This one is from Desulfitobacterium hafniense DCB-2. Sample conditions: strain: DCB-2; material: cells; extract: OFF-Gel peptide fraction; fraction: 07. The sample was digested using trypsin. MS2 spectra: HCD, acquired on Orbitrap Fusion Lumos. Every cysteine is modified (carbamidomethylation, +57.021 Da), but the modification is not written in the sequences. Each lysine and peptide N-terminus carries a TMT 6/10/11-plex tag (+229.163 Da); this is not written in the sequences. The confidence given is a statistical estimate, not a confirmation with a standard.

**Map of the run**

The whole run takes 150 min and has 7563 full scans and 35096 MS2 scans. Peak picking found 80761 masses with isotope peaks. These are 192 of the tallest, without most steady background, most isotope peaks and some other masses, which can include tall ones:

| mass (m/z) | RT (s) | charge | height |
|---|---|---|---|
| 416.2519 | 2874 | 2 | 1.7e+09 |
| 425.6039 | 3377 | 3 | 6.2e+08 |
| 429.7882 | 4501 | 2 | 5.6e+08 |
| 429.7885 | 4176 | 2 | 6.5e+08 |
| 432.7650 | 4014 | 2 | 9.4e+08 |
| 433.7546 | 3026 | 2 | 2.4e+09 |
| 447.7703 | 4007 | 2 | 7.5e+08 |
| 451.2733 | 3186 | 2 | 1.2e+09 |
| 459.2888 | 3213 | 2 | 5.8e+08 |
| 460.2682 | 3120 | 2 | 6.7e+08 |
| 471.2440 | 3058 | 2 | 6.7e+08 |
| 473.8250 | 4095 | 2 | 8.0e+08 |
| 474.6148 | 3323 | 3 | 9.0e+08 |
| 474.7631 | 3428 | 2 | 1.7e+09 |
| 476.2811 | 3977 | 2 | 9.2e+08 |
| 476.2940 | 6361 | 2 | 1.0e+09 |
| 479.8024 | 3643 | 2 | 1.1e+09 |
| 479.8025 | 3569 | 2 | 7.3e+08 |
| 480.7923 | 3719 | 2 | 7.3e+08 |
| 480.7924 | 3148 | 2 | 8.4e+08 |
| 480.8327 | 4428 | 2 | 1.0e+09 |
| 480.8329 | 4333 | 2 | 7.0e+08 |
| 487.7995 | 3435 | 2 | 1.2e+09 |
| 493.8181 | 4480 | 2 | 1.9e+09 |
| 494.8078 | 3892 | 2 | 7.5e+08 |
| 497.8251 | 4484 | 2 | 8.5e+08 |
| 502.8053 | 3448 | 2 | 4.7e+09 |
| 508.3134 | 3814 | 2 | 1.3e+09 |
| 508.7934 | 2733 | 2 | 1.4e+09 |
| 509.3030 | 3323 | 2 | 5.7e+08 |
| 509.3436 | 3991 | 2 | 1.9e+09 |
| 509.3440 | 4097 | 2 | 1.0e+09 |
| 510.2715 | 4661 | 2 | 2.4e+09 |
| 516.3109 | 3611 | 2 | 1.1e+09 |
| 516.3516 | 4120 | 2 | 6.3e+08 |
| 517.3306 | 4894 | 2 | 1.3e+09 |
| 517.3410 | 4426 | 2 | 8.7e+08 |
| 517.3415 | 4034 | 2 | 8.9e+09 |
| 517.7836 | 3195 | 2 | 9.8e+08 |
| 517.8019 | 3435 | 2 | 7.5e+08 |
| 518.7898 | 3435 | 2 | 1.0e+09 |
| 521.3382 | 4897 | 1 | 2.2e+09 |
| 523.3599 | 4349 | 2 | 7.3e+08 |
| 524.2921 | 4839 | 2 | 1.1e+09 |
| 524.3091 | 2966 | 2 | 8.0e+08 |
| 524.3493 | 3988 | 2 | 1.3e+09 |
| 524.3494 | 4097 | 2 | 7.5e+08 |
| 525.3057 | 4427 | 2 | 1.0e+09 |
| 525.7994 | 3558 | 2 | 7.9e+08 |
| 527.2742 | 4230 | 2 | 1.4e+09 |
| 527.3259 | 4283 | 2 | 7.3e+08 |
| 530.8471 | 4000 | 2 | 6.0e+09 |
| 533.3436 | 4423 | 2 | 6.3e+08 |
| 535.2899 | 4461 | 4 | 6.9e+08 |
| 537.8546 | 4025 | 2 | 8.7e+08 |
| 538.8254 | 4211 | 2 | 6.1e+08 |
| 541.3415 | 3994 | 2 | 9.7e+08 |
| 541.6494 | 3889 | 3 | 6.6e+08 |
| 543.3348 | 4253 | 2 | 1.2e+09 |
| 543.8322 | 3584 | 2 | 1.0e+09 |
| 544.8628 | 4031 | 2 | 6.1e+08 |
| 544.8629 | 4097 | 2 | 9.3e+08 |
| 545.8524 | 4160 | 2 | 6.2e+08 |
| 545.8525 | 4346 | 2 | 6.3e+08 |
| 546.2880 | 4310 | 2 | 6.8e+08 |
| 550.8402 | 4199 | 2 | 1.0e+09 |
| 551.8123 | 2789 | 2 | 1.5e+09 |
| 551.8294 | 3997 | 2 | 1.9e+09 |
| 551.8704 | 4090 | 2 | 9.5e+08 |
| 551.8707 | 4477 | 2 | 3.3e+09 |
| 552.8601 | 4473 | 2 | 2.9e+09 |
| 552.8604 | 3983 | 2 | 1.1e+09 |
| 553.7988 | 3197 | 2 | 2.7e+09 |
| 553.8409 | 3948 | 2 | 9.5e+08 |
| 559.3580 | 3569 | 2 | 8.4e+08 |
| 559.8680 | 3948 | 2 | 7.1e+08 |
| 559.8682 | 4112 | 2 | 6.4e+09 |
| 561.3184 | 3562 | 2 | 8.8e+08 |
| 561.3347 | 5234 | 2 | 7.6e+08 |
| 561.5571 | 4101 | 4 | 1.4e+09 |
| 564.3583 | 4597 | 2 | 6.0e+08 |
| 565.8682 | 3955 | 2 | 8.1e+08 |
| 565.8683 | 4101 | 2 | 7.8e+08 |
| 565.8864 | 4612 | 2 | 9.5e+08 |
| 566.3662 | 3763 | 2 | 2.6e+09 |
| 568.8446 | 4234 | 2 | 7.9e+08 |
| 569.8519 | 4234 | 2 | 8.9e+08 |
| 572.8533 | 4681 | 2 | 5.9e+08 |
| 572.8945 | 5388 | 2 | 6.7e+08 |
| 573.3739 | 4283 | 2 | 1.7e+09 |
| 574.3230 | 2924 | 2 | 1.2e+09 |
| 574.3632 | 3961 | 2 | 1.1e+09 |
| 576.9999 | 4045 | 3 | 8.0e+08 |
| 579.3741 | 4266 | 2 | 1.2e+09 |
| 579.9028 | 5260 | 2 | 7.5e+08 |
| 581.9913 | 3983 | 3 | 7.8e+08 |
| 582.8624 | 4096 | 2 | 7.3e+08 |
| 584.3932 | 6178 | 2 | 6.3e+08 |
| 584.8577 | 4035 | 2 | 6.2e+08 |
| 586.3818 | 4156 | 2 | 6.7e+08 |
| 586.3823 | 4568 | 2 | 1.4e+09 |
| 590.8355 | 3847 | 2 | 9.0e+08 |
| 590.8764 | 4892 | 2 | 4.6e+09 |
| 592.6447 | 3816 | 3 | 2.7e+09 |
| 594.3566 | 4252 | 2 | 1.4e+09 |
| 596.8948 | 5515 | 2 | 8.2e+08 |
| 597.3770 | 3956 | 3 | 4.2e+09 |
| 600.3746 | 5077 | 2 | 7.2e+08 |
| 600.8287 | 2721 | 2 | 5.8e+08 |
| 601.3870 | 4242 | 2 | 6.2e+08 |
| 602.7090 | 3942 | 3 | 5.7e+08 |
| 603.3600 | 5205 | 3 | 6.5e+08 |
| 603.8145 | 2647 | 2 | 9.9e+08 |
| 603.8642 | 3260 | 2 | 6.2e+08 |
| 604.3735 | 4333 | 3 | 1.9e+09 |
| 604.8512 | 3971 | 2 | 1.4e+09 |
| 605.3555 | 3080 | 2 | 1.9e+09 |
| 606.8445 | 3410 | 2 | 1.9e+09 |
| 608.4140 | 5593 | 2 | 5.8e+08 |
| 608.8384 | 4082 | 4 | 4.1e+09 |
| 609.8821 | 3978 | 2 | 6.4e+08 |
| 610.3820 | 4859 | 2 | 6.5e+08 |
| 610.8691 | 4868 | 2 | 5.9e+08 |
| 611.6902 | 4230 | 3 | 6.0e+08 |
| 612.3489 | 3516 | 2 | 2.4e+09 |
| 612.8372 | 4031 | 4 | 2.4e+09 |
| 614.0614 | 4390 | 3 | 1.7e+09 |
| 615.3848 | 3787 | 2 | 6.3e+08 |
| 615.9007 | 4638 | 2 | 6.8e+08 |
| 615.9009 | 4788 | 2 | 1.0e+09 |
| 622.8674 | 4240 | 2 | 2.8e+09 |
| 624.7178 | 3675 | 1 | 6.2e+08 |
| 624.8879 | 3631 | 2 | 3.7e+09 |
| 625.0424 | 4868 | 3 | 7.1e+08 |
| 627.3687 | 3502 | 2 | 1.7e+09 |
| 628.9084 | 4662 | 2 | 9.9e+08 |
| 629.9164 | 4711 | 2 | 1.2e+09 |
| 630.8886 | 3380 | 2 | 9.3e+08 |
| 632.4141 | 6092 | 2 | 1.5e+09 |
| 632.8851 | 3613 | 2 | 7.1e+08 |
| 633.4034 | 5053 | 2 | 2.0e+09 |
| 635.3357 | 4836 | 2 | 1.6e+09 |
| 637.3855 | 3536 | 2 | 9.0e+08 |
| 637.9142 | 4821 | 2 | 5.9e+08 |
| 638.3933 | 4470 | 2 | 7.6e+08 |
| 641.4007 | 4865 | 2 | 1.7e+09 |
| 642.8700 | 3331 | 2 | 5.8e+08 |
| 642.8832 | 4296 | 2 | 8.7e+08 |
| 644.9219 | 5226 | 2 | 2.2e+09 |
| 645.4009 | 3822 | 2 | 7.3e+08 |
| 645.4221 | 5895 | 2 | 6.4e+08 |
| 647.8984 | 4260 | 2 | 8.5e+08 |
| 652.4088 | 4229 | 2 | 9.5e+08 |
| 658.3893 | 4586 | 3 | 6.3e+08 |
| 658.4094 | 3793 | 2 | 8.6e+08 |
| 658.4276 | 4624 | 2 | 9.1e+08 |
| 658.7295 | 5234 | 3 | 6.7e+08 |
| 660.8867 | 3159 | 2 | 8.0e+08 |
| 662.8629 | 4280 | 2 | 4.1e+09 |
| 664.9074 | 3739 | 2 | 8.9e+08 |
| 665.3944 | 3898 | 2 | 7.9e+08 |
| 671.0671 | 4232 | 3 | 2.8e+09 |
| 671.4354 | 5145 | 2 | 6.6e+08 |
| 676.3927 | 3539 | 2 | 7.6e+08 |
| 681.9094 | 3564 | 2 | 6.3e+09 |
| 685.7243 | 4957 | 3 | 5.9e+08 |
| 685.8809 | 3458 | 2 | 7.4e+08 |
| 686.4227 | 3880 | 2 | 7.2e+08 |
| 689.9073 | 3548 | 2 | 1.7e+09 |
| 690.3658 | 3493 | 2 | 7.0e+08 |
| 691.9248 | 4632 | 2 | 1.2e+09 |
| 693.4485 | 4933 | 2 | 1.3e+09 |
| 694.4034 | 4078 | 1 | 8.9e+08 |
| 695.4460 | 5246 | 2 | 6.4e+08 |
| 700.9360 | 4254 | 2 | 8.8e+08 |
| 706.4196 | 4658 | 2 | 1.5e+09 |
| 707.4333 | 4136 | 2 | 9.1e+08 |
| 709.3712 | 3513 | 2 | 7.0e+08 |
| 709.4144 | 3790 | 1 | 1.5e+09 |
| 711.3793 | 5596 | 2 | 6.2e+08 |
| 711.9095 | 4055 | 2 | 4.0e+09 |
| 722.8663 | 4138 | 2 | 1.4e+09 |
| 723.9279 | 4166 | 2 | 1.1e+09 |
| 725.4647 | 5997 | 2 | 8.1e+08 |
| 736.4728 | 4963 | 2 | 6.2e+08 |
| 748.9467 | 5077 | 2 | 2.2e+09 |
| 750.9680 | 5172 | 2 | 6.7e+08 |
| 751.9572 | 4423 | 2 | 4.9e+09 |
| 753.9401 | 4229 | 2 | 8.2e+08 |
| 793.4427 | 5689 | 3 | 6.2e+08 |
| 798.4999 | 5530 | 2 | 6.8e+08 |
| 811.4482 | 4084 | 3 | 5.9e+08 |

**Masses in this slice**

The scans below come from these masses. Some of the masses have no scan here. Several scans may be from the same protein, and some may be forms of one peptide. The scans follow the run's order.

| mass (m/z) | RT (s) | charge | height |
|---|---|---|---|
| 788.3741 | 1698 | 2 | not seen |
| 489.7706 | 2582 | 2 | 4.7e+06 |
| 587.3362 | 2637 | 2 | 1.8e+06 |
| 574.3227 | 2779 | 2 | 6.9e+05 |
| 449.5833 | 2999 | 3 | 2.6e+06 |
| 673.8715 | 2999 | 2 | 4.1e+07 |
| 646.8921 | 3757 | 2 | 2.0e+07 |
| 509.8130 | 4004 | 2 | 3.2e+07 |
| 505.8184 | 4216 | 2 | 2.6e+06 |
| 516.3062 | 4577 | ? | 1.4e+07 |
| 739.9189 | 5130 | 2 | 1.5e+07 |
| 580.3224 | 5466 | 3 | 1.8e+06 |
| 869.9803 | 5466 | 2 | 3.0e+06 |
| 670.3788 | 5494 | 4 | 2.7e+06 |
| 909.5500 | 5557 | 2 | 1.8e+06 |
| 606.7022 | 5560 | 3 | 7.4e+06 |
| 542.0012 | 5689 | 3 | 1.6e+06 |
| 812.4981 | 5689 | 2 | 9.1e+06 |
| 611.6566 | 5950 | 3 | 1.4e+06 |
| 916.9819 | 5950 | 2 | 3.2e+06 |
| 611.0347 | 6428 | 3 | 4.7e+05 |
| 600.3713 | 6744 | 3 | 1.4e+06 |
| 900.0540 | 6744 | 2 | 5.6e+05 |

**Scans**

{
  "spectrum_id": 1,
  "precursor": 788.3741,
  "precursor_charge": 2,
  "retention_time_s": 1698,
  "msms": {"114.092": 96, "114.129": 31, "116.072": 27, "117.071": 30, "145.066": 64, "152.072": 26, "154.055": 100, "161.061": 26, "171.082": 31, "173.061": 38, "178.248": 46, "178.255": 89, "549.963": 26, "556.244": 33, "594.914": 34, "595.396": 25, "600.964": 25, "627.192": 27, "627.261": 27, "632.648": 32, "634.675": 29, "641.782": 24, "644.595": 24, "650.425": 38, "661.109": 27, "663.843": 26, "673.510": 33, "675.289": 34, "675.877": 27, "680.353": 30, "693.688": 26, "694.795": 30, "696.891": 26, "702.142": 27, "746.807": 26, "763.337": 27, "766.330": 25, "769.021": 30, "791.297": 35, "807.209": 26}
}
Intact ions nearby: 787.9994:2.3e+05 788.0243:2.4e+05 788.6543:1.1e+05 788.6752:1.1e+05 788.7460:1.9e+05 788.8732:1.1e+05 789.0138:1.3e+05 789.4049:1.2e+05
Best candidate: unknown

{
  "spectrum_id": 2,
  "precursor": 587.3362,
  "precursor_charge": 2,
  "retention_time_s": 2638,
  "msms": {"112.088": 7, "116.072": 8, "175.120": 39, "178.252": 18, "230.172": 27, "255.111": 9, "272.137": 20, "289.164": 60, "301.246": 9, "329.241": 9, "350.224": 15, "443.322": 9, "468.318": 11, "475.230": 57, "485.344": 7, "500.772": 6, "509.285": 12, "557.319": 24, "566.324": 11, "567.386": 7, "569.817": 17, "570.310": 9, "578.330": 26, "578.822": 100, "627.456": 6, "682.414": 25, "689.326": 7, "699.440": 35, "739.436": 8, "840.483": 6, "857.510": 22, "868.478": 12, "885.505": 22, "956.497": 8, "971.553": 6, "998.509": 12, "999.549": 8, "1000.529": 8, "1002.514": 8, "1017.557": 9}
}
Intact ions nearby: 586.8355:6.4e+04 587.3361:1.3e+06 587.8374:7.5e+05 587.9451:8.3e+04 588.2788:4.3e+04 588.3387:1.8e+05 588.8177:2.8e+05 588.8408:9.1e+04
Best candidate: VRVDGENR (99%)
Assigned peaks: [(112.088, "immonium R-NH3"), (175.120, "y1"), (230.172, "cleaved tag"), (272.137, "y2-NH3"), (289.164, "y2"), (301.246, "a1"), (329.241, "b1"), (350.224, "b4^2+"), (468.318, "b2-NH3"), (475.230, "y4"), (485.344, "b2"), (567.386, "b3-NH3"), (578.330, "parent-H2O^2+"), (578.822, "parent-NH3^2+"), (682.414, "b4-NH3"), (689.326, "y6"), (699.440, "b4"), (739.436, "b5-NH3"), (857.510, "a6"), (868.478, "b6-NH3"), (885.505, "b6"), (971.553, "a7"), (999.549, "b7")]

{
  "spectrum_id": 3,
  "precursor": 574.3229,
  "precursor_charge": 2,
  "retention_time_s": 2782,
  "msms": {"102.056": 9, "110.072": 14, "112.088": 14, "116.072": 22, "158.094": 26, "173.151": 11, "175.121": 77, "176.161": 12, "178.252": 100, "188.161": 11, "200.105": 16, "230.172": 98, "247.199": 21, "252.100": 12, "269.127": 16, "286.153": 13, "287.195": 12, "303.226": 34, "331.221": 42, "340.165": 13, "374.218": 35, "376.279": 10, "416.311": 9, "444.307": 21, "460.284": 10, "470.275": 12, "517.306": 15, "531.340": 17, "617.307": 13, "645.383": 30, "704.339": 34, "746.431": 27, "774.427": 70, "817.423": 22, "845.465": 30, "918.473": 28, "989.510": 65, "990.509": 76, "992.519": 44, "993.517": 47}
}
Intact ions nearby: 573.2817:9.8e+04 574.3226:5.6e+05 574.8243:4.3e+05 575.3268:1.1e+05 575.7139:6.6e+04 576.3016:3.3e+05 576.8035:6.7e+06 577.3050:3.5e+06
Best candidate: TLSGGEAQR (99%)
Assigned peaks: [(102.056, "immonium E"), (112.088, "immonium R-NH3"), (158.094, "y1-NH3"), (175.121, "y1"), (230.172, "cleaved tag"), (286.153, "y2-NH3"), (303.226, "a1"), (331.221, "b1"), (374.218, "y3"), (416.311, "a2"), (444.307, "b2"), (531.340, "b3"), (617.307, "y6"), (645.383, "b5"), (704.339, "y7"), (746.431, "a6"), (774.427, "b6"), (817.423, "y8"), (845.465, "b7")]

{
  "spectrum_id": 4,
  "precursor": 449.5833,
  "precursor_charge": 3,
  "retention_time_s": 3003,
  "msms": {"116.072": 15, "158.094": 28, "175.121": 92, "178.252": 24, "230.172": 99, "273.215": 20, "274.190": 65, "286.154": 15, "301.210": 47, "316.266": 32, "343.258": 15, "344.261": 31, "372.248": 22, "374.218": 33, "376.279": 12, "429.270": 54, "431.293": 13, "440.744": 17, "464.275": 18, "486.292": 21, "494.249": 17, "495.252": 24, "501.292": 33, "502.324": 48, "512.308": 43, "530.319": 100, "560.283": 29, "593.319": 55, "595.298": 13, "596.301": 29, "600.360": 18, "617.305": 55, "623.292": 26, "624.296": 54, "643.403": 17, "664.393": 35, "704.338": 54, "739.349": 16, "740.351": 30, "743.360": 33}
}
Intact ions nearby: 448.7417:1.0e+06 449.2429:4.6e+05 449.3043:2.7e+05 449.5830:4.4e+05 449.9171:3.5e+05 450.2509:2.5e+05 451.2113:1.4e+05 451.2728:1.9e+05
Against scan 3, this peptide measures about 199.10 Da heavier. The peaks in common include scan 3's y1, y3, y6 and y7. Shifted by that mass: that scan's b1 to 530.319 (b4 here), b2 to 643.403 (b5 here).
Best candidate: AAGTLSGGEAQR (99%)
Assigned peaks: [(158.094, "y1-NH3"), (175.121, "y1"), (230.172, "cleaved tag"), (273.215, "a1"), (286.154, "y2-NH3"), (301.210, "b1"), (372.248, "b2"), (374.218, "y3"), (429.270, "b3"), (502.324, "a4"), (512.308, "b4-H2O"), (530.319, "b4"), (560.283, "y5"), (617.305, "y6"), (643.403, "b5"), (704.338, "y7")]

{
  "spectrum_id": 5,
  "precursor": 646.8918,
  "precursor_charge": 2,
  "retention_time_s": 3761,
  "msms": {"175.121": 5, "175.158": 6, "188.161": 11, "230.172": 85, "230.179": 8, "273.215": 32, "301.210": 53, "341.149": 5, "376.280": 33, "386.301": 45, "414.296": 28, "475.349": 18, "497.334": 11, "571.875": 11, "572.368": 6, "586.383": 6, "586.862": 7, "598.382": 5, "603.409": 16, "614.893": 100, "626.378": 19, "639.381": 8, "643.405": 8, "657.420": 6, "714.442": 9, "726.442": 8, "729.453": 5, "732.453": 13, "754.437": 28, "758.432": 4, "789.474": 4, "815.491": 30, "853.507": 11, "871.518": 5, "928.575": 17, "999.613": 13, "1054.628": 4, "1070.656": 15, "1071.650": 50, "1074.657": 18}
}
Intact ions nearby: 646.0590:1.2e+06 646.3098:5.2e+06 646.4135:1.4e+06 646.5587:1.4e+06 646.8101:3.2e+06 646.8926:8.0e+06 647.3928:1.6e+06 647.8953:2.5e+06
Best candidate: AIM(+15.99)EQVK (99%)
Assigned peaks: [(230.172, "cleaved tag"), (273.215, "a1"), (301.210, "b1"), (376.280, "y1"), (386.301, "a2"), (414.296, "b2"), (475.349, "y2"), (497.334, "b3-CH4SO"), (586.383, "y3-NH3"), (603.409, "y3"), (614.893, "parent-CH4SO^2+"), (626.378, "b4-CH4SO"), (714.442, "y4-H2O"), (732.453, "y4"), (754.437, "b5-CH4SO"), (815.491, "y5-CH4SO"), (853.507, "b6-CH4SO"), (928.575, "y6-CH4SO")]

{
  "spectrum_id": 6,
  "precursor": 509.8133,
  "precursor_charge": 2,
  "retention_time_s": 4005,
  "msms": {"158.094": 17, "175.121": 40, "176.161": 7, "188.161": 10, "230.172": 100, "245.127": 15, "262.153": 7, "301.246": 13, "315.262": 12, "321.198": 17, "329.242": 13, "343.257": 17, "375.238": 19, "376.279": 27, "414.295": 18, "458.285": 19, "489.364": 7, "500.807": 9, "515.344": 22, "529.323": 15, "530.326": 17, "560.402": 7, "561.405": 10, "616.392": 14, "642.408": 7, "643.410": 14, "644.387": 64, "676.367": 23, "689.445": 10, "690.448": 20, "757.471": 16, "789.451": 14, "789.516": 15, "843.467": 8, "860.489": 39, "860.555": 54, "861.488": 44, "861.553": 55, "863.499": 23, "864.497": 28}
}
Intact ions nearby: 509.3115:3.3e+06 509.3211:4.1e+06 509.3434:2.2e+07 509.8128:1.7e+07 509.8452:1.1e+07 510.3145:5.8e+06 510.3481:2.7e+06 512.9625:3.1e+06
Best candidate: LATELSR (99%)
Assigned peaks: [(158.094, "y1-NH3"), (175.121, "y1"), (230.172, "cleaved tag"), (245.127, "y2-NH3"), (262.153, "y2"), (315.262, "a1"), (343.257, "b1"), (375.238, "y3"), (414.295, "b2"), (500.807, "parent-H2O^2+"), (515.344, "b3"), (616.392, "a4"), (644.387, "b4"), (676.367, "y6"), (757.471, "b5")]

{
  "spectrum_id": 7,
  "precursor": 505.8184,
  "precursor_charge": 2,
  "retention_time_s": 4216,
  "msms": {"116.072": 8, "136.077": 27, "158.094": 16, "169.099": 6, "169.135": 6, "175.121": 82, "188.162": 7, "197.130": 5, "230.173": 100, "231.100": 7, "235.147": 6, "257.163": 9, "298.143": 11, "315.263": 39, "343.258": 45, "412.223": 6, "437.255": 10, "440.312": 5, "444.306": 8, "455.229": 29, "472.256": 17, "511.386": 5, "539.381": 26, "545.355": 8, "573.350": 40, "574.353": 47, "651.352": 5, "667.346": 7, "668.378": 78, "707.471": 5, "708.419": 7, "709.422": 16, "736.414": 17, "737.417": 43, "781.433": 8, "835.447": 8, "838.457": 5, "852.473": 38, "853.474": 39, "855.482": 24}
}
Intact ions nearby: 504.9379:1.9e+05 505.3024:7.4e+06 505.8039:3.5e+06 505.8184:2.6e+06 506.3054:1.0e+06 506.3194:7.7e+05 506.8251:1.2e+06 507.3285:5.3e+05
Best candidate: IPVPAER (98%)
Assigned peaks: [(158.094, "y1-NH3"), (169.099, "internal PA"), (169.135, "internal PV-CO"), (175.121, "y1"), (197.130, "internal PV"), (230.173, "cleaved tag"), (298.143, "internal PAE"), (315.263, "a1"), (343.258, "b1"), (440.312, "b2"), (455.229, "y4-NH3"), (472.256, "y4"), (511.386, "a3"), (539.381, "b3"), (651.352, "y6-NH3"), (668.378, "y6"), (707.471, "b5")]

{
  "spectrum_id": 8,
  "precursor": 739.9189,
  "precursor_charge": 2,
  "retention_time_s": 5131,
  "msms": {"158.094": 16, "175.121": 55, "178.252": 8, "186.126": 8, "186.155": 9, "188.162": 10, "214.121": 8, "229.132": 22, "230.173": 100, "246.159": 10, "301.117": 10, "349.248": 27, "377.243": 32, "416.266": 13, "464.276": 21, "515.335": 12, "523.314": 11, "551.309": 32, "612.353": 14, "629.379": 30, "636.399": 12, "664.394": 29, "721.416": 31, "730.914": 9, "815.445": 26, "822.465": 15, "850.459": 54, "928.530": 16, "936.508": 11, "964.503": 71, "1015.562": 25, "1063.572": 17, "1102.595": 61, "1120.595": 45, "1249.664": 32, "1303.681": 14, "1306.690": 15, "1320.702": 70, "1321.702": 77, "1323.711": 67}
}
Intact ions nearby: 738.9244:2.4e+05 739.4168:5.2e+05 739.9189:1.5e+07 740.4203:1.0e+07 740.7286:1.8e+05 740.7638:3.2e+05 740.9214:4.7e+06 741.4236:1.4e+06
Best candidate: FSSLGENVGIAR (99%)
Assigned peaks: [(158.094, "y1-NH3"), (175.121, "y1"), (186.126, "internal NV-CO"), (214.121, "internal NV"), (229.132, "y2-NH3"), (230.173, "cleaved tag"), (246.159, "y2"), (301.117, "internal GEN"), (349.248, "a1"), (377.243, "b1"), (416.266, "y4"), (464.276, "b2"), (515.335, "y5"), (523.314, "a3"), (551.309, "b3"), (612.353, "y6-NH3"), (629.379, "y6"), (636.399, "a4"), (664.394, "b4"), (721.416, "b5"), (730.914, "parent-H2O^2+"), (815.445, "y8"), (822.465, "a6"), (850.459, "b6"), (928.530, "y9"), (936.508, "a7"), (964.503, "b7"), (1015.562, "y10"), (1063.572, "b8"), (1102.595, "y11"), (1120.595, "b9")]

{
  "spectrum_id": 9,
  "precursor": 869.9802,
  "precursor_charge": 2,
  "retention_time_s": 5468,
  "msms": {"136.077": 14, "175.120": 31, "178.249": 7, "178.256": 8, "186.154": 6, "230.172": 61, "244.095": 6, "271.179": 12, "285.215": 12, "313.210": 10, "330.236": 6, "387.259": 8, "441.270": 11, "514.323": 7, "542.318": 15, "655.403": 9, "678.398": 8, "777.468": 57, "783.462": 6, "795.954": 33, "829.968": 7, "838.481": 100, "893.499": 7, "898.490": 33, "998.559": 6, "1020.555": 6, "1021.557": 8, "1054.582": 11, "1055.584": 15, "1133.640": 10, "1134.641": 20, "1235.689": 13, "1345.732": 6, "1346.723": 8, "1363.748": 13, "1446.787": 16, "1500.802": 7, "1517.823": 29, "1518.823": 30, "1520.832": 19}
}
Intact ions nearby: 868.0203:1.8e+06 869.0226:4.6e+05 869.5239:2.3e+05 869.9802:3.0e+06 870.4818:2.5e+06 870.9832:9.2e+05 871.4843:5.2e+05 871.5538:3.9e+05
Best candidate: M(+15.99)QTLQDVGLGYIR (90%)
Assigned peaks: [(136.077, "immonium Y"), (175.120, "y1"), (230.172, "cleaved tag"), (271.179, "y2-NH3"), (441.270, "b2-CH4SO"), (542.318, "b3-CH4SO"), (655.403, "b4-CH4SO"), (678.398, "y6"), (777.468, "y7"), (783.462, "b5-CH4SO"), (898.490, "b6-CH4SO"), (1020.555, "y9"), (1054.582, "b8-CH4SO"), (1133.640, "y10"), (1345.732, "y12-NH3")]

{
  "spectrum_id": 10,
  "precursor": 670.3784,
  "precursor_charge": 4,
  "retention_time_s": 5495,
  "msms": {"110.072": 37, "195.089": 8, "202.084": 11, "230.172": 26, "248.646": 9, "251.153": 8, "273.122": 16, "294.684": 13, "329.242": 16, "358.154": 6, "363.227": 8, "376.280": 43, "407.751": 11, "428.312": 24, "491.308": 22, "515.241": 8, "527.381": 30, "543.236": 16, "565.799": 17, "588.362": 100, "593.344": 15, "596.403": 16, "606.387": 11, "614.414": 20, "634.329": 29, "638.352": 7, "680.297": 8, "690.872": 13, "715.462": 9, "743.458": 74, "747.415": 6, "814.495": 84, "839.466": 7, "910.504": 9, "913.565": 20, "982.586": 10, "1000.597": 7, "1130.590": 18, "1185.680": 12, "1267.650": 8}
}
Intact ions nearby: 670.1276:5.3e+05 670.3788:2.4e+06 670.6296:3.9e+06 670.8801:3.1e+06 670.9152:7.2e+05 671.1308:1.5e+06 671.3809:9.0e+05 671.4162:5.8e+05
Best candidate: VVVSEAVSNAIIHGYANHPDK (99%)
Assigned peaks: [(110.072, "immonium H"), (195.089, "internal HG"), (202.084, "internal SN"), (230.172, "cleaved tag"), (251.153, "internal IH"), (273.122, "internal SNA"), (294.684, "y3^2+"), (329.242, "b1"), (358.154, "internal HGY"), (376.280, "y1"), (428.312, "b2"), (491.308, "y2"), (527.381, "b3"), (565.799, "y8^2+"), (588.362, "y3"), (596.403, "b4-H2O"), (614.414, "b4"), (634.329, "y9^2+"), (690.872, "y10^2+"), (715.462, "a5"), (743.458, "b5"), (747.415, "y11^2+"), (814.495, "b6"), (839.466, "y5"), (910.504, "y6"), (913.565, "b7"), (982.586, "b8-H2O"), (1000.597, "b8"), (1130.590, "y8"), (1185.680, "b10"), (1267.650, "y9")]

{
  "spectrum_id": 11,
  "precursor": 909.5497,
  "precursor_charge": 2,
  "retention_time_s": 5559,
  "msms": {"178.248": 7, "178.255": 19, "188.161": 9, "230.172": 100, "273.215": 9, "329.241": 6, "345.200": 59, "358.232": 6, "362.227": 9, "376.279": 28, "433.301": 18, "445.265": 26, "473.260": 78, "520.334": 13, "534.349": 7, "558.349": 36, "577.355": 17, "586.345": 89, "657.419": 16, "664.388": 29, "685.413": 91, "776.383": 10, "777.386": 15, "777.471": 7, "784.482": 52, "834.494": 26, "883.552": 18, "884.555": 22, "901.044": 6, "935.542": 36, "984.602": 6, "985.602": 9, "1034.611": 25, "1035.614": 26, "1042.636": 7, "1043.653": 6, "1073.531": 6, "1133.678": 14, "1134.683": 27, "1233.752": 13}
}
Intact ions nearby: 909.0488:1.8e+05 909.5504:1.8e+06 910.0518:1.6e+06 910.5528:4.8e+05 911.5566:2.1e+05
Best candidate: DQLVVVTGLSGSGK (99%)
Assigned peaks: [(230.172, "cleaved tag"), (345.200, "b1"), (376.279, "y1"), (433.301, "y2"), (445.265, "a2"), (473.260, "b2"), (520.334, "y3"), (558.349, "a3"), (577.355, "y4"), (586.345, "b3"), (657.419, "a4"), (664.388, "y5"), (685.413, "b4"), (777.471, "y6"), (784.482, "b5"), (834.494, "y7"), (883.552, "b6"), (935.542, "y8"), (984.602, "b7"), (1034.611, "y9"), (1035.614, "y9 M+1"), (1133.678, "y10")]

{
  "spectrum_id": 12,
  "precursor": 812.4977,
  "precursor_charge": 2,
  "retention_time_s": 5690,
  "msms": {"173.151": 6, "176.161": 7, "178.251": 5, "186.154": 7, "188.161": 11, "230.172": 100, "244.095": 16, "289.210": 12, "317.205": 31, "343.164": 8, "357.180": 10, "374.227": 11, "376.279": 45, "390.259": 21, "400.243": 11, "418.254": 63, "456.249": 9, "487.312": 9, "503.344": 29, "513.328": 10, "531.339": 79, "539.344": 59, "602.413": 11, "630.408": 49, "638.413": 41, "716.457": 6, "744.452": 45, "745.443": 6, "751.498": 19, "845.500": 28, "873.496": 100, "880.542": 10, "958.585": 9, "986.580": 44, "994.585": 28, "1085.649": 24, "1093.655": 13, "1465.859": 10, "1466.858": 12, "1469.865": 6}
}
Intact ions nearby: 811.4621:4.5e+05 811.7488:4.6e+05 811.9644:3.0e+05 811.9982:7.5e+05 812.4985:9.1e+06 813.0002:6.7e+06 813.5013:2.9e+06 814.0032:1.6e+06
Best candidate: STLVNEIVYK (99%)
Assigned peaks: [(230.172, "cleaved tag"), (244.095, "internal NE"), (289.210, "a1"), (317.205, "b1"), (343.164, "internal VNE"), (357.180, "internal NEI"), (376.279, "y1"), (390.259, "a2"), (400.243, "b2-H2O"), (418.254, "b2"), (456.249, "internal LVNE"), (503.344, "a3"), (513.328, "b3-H2O"), (531.339, "b3"), (539.344, "y2"), (602.413, "a4"), (630.408, "b4"), (638.413, "y3"), (716.457, "a5"), (744.452, "b5"), (751.498, "y4"), (845.500, "a6"), (873.496, "b6"), (880.542, "y5"), (958.585, "a7"), (986.580, "b7"), (994.585, "y6"), (1085.649, "b8"), (1093.655, "y7")]

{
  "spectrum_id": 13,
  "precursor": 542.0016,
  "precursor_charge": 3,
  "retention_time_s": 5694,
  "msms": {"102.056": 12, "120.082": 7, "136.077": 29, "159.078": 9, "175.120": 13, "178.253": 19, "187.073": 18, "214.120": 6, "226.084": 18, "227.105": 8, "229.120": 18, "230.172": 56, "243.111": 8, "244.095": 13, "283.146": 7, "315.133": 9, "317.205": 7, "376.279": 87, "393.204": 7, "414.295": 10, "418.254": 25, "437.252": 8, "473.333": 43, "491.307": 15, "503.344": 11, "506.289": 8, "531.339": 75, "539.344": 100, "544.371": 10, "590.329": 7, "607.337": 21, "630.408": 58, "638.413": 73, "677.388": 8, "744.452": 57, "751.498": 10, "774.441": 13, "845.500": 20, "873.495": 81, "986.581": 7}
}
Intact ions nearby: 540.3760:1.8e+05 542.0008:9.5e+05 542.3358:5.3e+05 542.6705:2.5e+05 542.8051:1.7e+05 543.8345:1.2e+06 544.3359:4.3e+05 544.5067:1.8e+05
Same neutral mass as scan 12, in a different charge state and at about the same time. The peaks in common include scan 12's b4, b5, b6, b7, y1, y2, y3 and y4.
Best candidate: STLVNEIVYK (99%)
Assigned peaks: [(102.056, "immonium E"), (136.077, "immonium Y"), (214.120, "internal VN"), (226.084, "internal NE-H2O"), (230.172, "cleaved tag"), (244.095, "internal NE"), (317.205, "b1"), (376.279, "y1"), (418.254, "b2"), (503.344, "a3"), (531.339, "b3"), (539.344, "y2"), (630.408, "b4"), (638.413, "y3"), (744.452, "b5"), (751.498, "y4"), (845.500, "a6"), (873.495, "b6"), (986.581, "b7")]

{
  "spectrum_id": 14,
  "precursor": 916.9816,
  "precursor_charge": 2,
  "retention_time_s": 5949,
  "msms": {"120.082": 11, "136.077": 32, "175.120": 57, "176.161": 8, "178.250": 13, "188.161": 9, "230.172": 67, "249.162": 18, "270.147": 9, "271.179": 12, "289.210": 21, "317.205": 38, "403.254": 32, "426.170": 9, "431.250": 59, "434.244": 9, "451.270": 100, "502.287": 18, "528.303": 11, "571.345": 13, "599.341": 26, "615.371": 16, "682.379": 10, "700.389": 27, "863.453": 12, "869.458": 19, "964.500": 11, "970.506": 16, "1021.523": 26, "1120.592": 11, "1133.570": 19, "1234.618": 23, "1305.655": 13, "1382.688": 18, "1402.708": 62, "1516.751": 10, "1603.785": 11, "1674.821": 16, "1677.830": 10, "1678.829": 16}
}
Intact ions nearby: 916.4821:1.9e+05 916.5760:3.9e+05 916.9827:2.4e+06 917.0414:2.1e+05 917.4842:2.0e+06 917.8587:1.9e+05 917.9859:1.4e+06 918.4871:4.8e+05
Best candidate: SNPATYTGVFDYIR (99%)
Assigned peaks: [(120.082, "immonium F"), (136.077, "immonium Y"), (175.120, "y1"), (230.172, "cleaved tag"), (270.147, "internal PAT"), (271.179, "y2-NH3"), (289.210, "a1"), (317.205, "b1"), (403.254, "a2"), (426.170, "internal FDY"), (431.250, "b2"), (434.244, "y3-NH3"), (451.270, "y3"), (528.303, "b3"), (571.345, "a4"), (599.341, "b4"), (682.379, "b5-H2O"), (700.389, "b5"), (863.453, "b6"), (869.458, "y7"), (964.500, "b7"), (970.506, "y8"), (1021.523, "b8"), (1120.592, "b9"), (1133.570, "y9"), (1234.618, "y10"), (1305.655, "y11"), (1382.688, "b11"), (1402.708, "y12"), (1516.751, "y13")]

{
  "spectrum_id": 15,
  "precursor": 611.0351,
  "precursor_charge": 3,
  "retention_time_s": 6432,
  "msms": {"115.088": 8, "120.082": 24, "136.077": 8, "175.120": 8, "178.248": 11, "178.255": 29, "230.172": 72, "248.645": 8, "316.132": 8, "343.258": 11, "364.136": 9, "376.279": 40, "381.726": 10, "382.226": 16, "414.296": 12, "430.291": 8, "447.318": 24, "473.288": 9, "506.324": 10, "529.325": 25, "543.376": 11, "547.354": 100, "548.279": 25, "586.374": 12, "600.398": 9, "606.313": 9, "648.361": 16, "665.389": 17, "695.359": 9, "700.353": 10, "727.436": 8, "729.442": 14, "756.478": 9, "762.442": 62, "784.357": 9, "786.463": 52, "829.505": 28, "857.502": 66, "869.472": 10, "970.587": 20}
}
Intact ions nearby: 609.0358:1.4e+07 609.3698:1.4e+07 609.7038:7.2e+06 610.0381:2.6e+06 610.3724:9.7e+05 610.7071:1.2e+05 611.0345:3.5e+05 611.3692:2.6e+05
Best candidate: LSLGEGAIVPW(+31.99)AK (90%)
Assigned peaks: [(230.172, "cleaved tag"), (316.132, "internal PW(+31.99)"), (343.258, "b1"), (376.279, "y1"), (381.726, "y4^2+"), (430.291, "b2"), (447.318, "y2"), (543.376, "b3"), (600.398, "b4"), (648.361, "y3-NH3"), (665.389, "y3"), (729.442, "b5"), (762.442, "y4"), (786.463, "b6"), (829.505, "a7"), (857.502, "b7"), (970.587, "b8")]

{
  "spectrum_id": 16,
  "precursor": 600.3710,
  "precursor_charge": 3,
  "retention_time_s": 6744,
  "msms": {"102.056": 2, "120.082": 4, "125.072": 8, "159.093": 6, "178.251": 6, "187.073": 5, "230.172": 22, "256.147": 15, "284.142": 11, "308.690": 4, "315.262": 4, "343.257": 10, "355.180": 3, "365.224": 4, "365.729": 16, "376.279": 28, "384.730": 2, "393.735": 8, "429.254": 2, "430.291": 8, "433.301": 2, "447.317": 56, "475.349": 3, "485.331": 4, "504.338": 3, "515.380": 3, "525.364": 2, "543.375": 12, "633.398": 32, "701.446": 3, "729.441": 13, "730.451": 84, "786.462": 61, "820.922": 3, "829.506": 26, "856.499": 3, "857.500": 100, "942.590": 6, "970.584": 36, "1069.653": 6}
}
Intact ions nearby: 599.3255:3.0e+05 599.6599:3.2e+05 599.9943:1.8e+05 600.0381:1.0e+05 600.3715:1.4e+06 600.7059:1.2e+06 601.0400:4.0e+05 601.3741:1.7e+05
Relative to scan 15, the neutral mass is about 31.99 Da lighter. The peaks in common include that scan's b2, b3, b5, b6, b7, b8, y1 and y2. Shifted by that mass, divided by the ion's charge: that scan's y3 to 633.398, y4 to 730.451, y4^2+ to 365.729.
Best candidate: LSLGEGAIVPWAK (99%)
Assigned peaks: [(102.056, "immonium E"), (159.093, "immonium W"), (187.073, "internal GE"), (230.172, "cleaved tag"), (256.147, "internal PW-CO"), (284.142, "internal PW"), (308.690, "y3-NH3^2+"), (315.262, "a1"), (343.257, "b1"), (355.180, "internal PWA"), (365.729, "y4^2+"), (376.279, "y1"), (430.291, "b2"), (447.317, "y2"), (515.380, "a3"), (525.364, "b3-H2O"), (543.375, "b3"), (633.398, "y3"), (701.446, "a5"), (729.441, "b5"), (730.451, "y4"), (786.462, "b6"), (829.506, "a7"), (857.500, "b7"), (942.590, "a8"), (970.584, "b8"), (1069.653, "b9")]

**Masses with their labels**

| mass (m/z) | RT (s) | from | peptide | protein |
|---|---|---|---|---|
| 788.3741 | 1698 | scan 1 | unlabelled | - |
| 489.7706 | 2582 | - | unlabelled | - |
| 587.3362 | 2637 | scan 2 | VRVDGENR | uvrA |
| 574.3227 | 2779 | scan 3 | TLSGGEAQR | uvrA |
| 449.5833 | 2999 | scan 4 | AAGTLSGGEAQR | uvrA |
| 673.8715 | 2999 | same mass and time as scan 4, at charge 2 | AAGTLSGGEAQR | uvrA |
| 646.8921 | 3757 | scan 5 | AIM(+15.99)EQVK | Hydrogenase, Fe-only (B8FXM1) |
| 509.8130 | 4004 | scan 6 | LATELSR | uvrA |
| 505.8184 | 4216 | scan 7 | IPVPAER | uvrA |
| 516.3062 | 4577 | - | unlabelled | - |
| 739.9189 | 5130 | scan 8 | FSSLGENVGIAR | spoIIAB |
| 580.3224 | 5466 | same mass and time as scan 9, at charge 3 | M(+15.99)QTLQDVGLGYIR | uvrA |
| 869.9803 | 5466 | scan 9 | M(+15.99)QTLQDVGLGYIR | uvrA |
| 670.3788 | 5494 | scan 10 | VVVSEAVSNAIIHGYANHPDK | spoIIAB |
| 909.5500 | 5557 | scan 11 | DQLVVVTGLSGSGK | uvrA |
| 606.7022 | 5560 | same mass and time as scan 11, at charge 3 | DQLVVVTGLSGSGK | uvrA |
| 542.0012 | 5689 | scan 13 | STLVNEIVYK | uvrA |
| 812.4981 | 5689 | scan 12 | STLVNEIVYK | uvrA |
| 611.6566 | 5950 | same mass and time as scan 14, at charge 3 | SNPATYTGVFDYIR | uvrA |
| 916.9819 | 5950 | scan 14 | SNPATYTGVFDYIR | uvrA |
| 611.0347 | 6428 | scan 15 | LSLGEGAIVPW(+31.99)AK | uvrA |
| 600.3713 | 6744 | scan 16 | LSLGEGAIVPWAK | uvrA |
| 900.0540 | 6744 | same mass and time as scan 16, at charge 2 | LSLGEGAIVPWAK | uvrA |

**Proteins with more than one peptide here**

- Scans 2, 3, 4, 6, 7, 9, 11, 12, 13, 14, 15 and 16: 10 peptides of UvrABC system protein A (uvrA, B8FYX7). These scans cover residues 26-39, 179-186, 299-311, 483-494, 598-604, 646-655, 698-711, 809-821 and 839-845 of its 940 residues.
- Scans 8 and 10: 2 peptides of Anti-sigma F factor (spoIIAB, B8FPM7). These scans cover residues 10-21 and 43-63 of its 145 residues.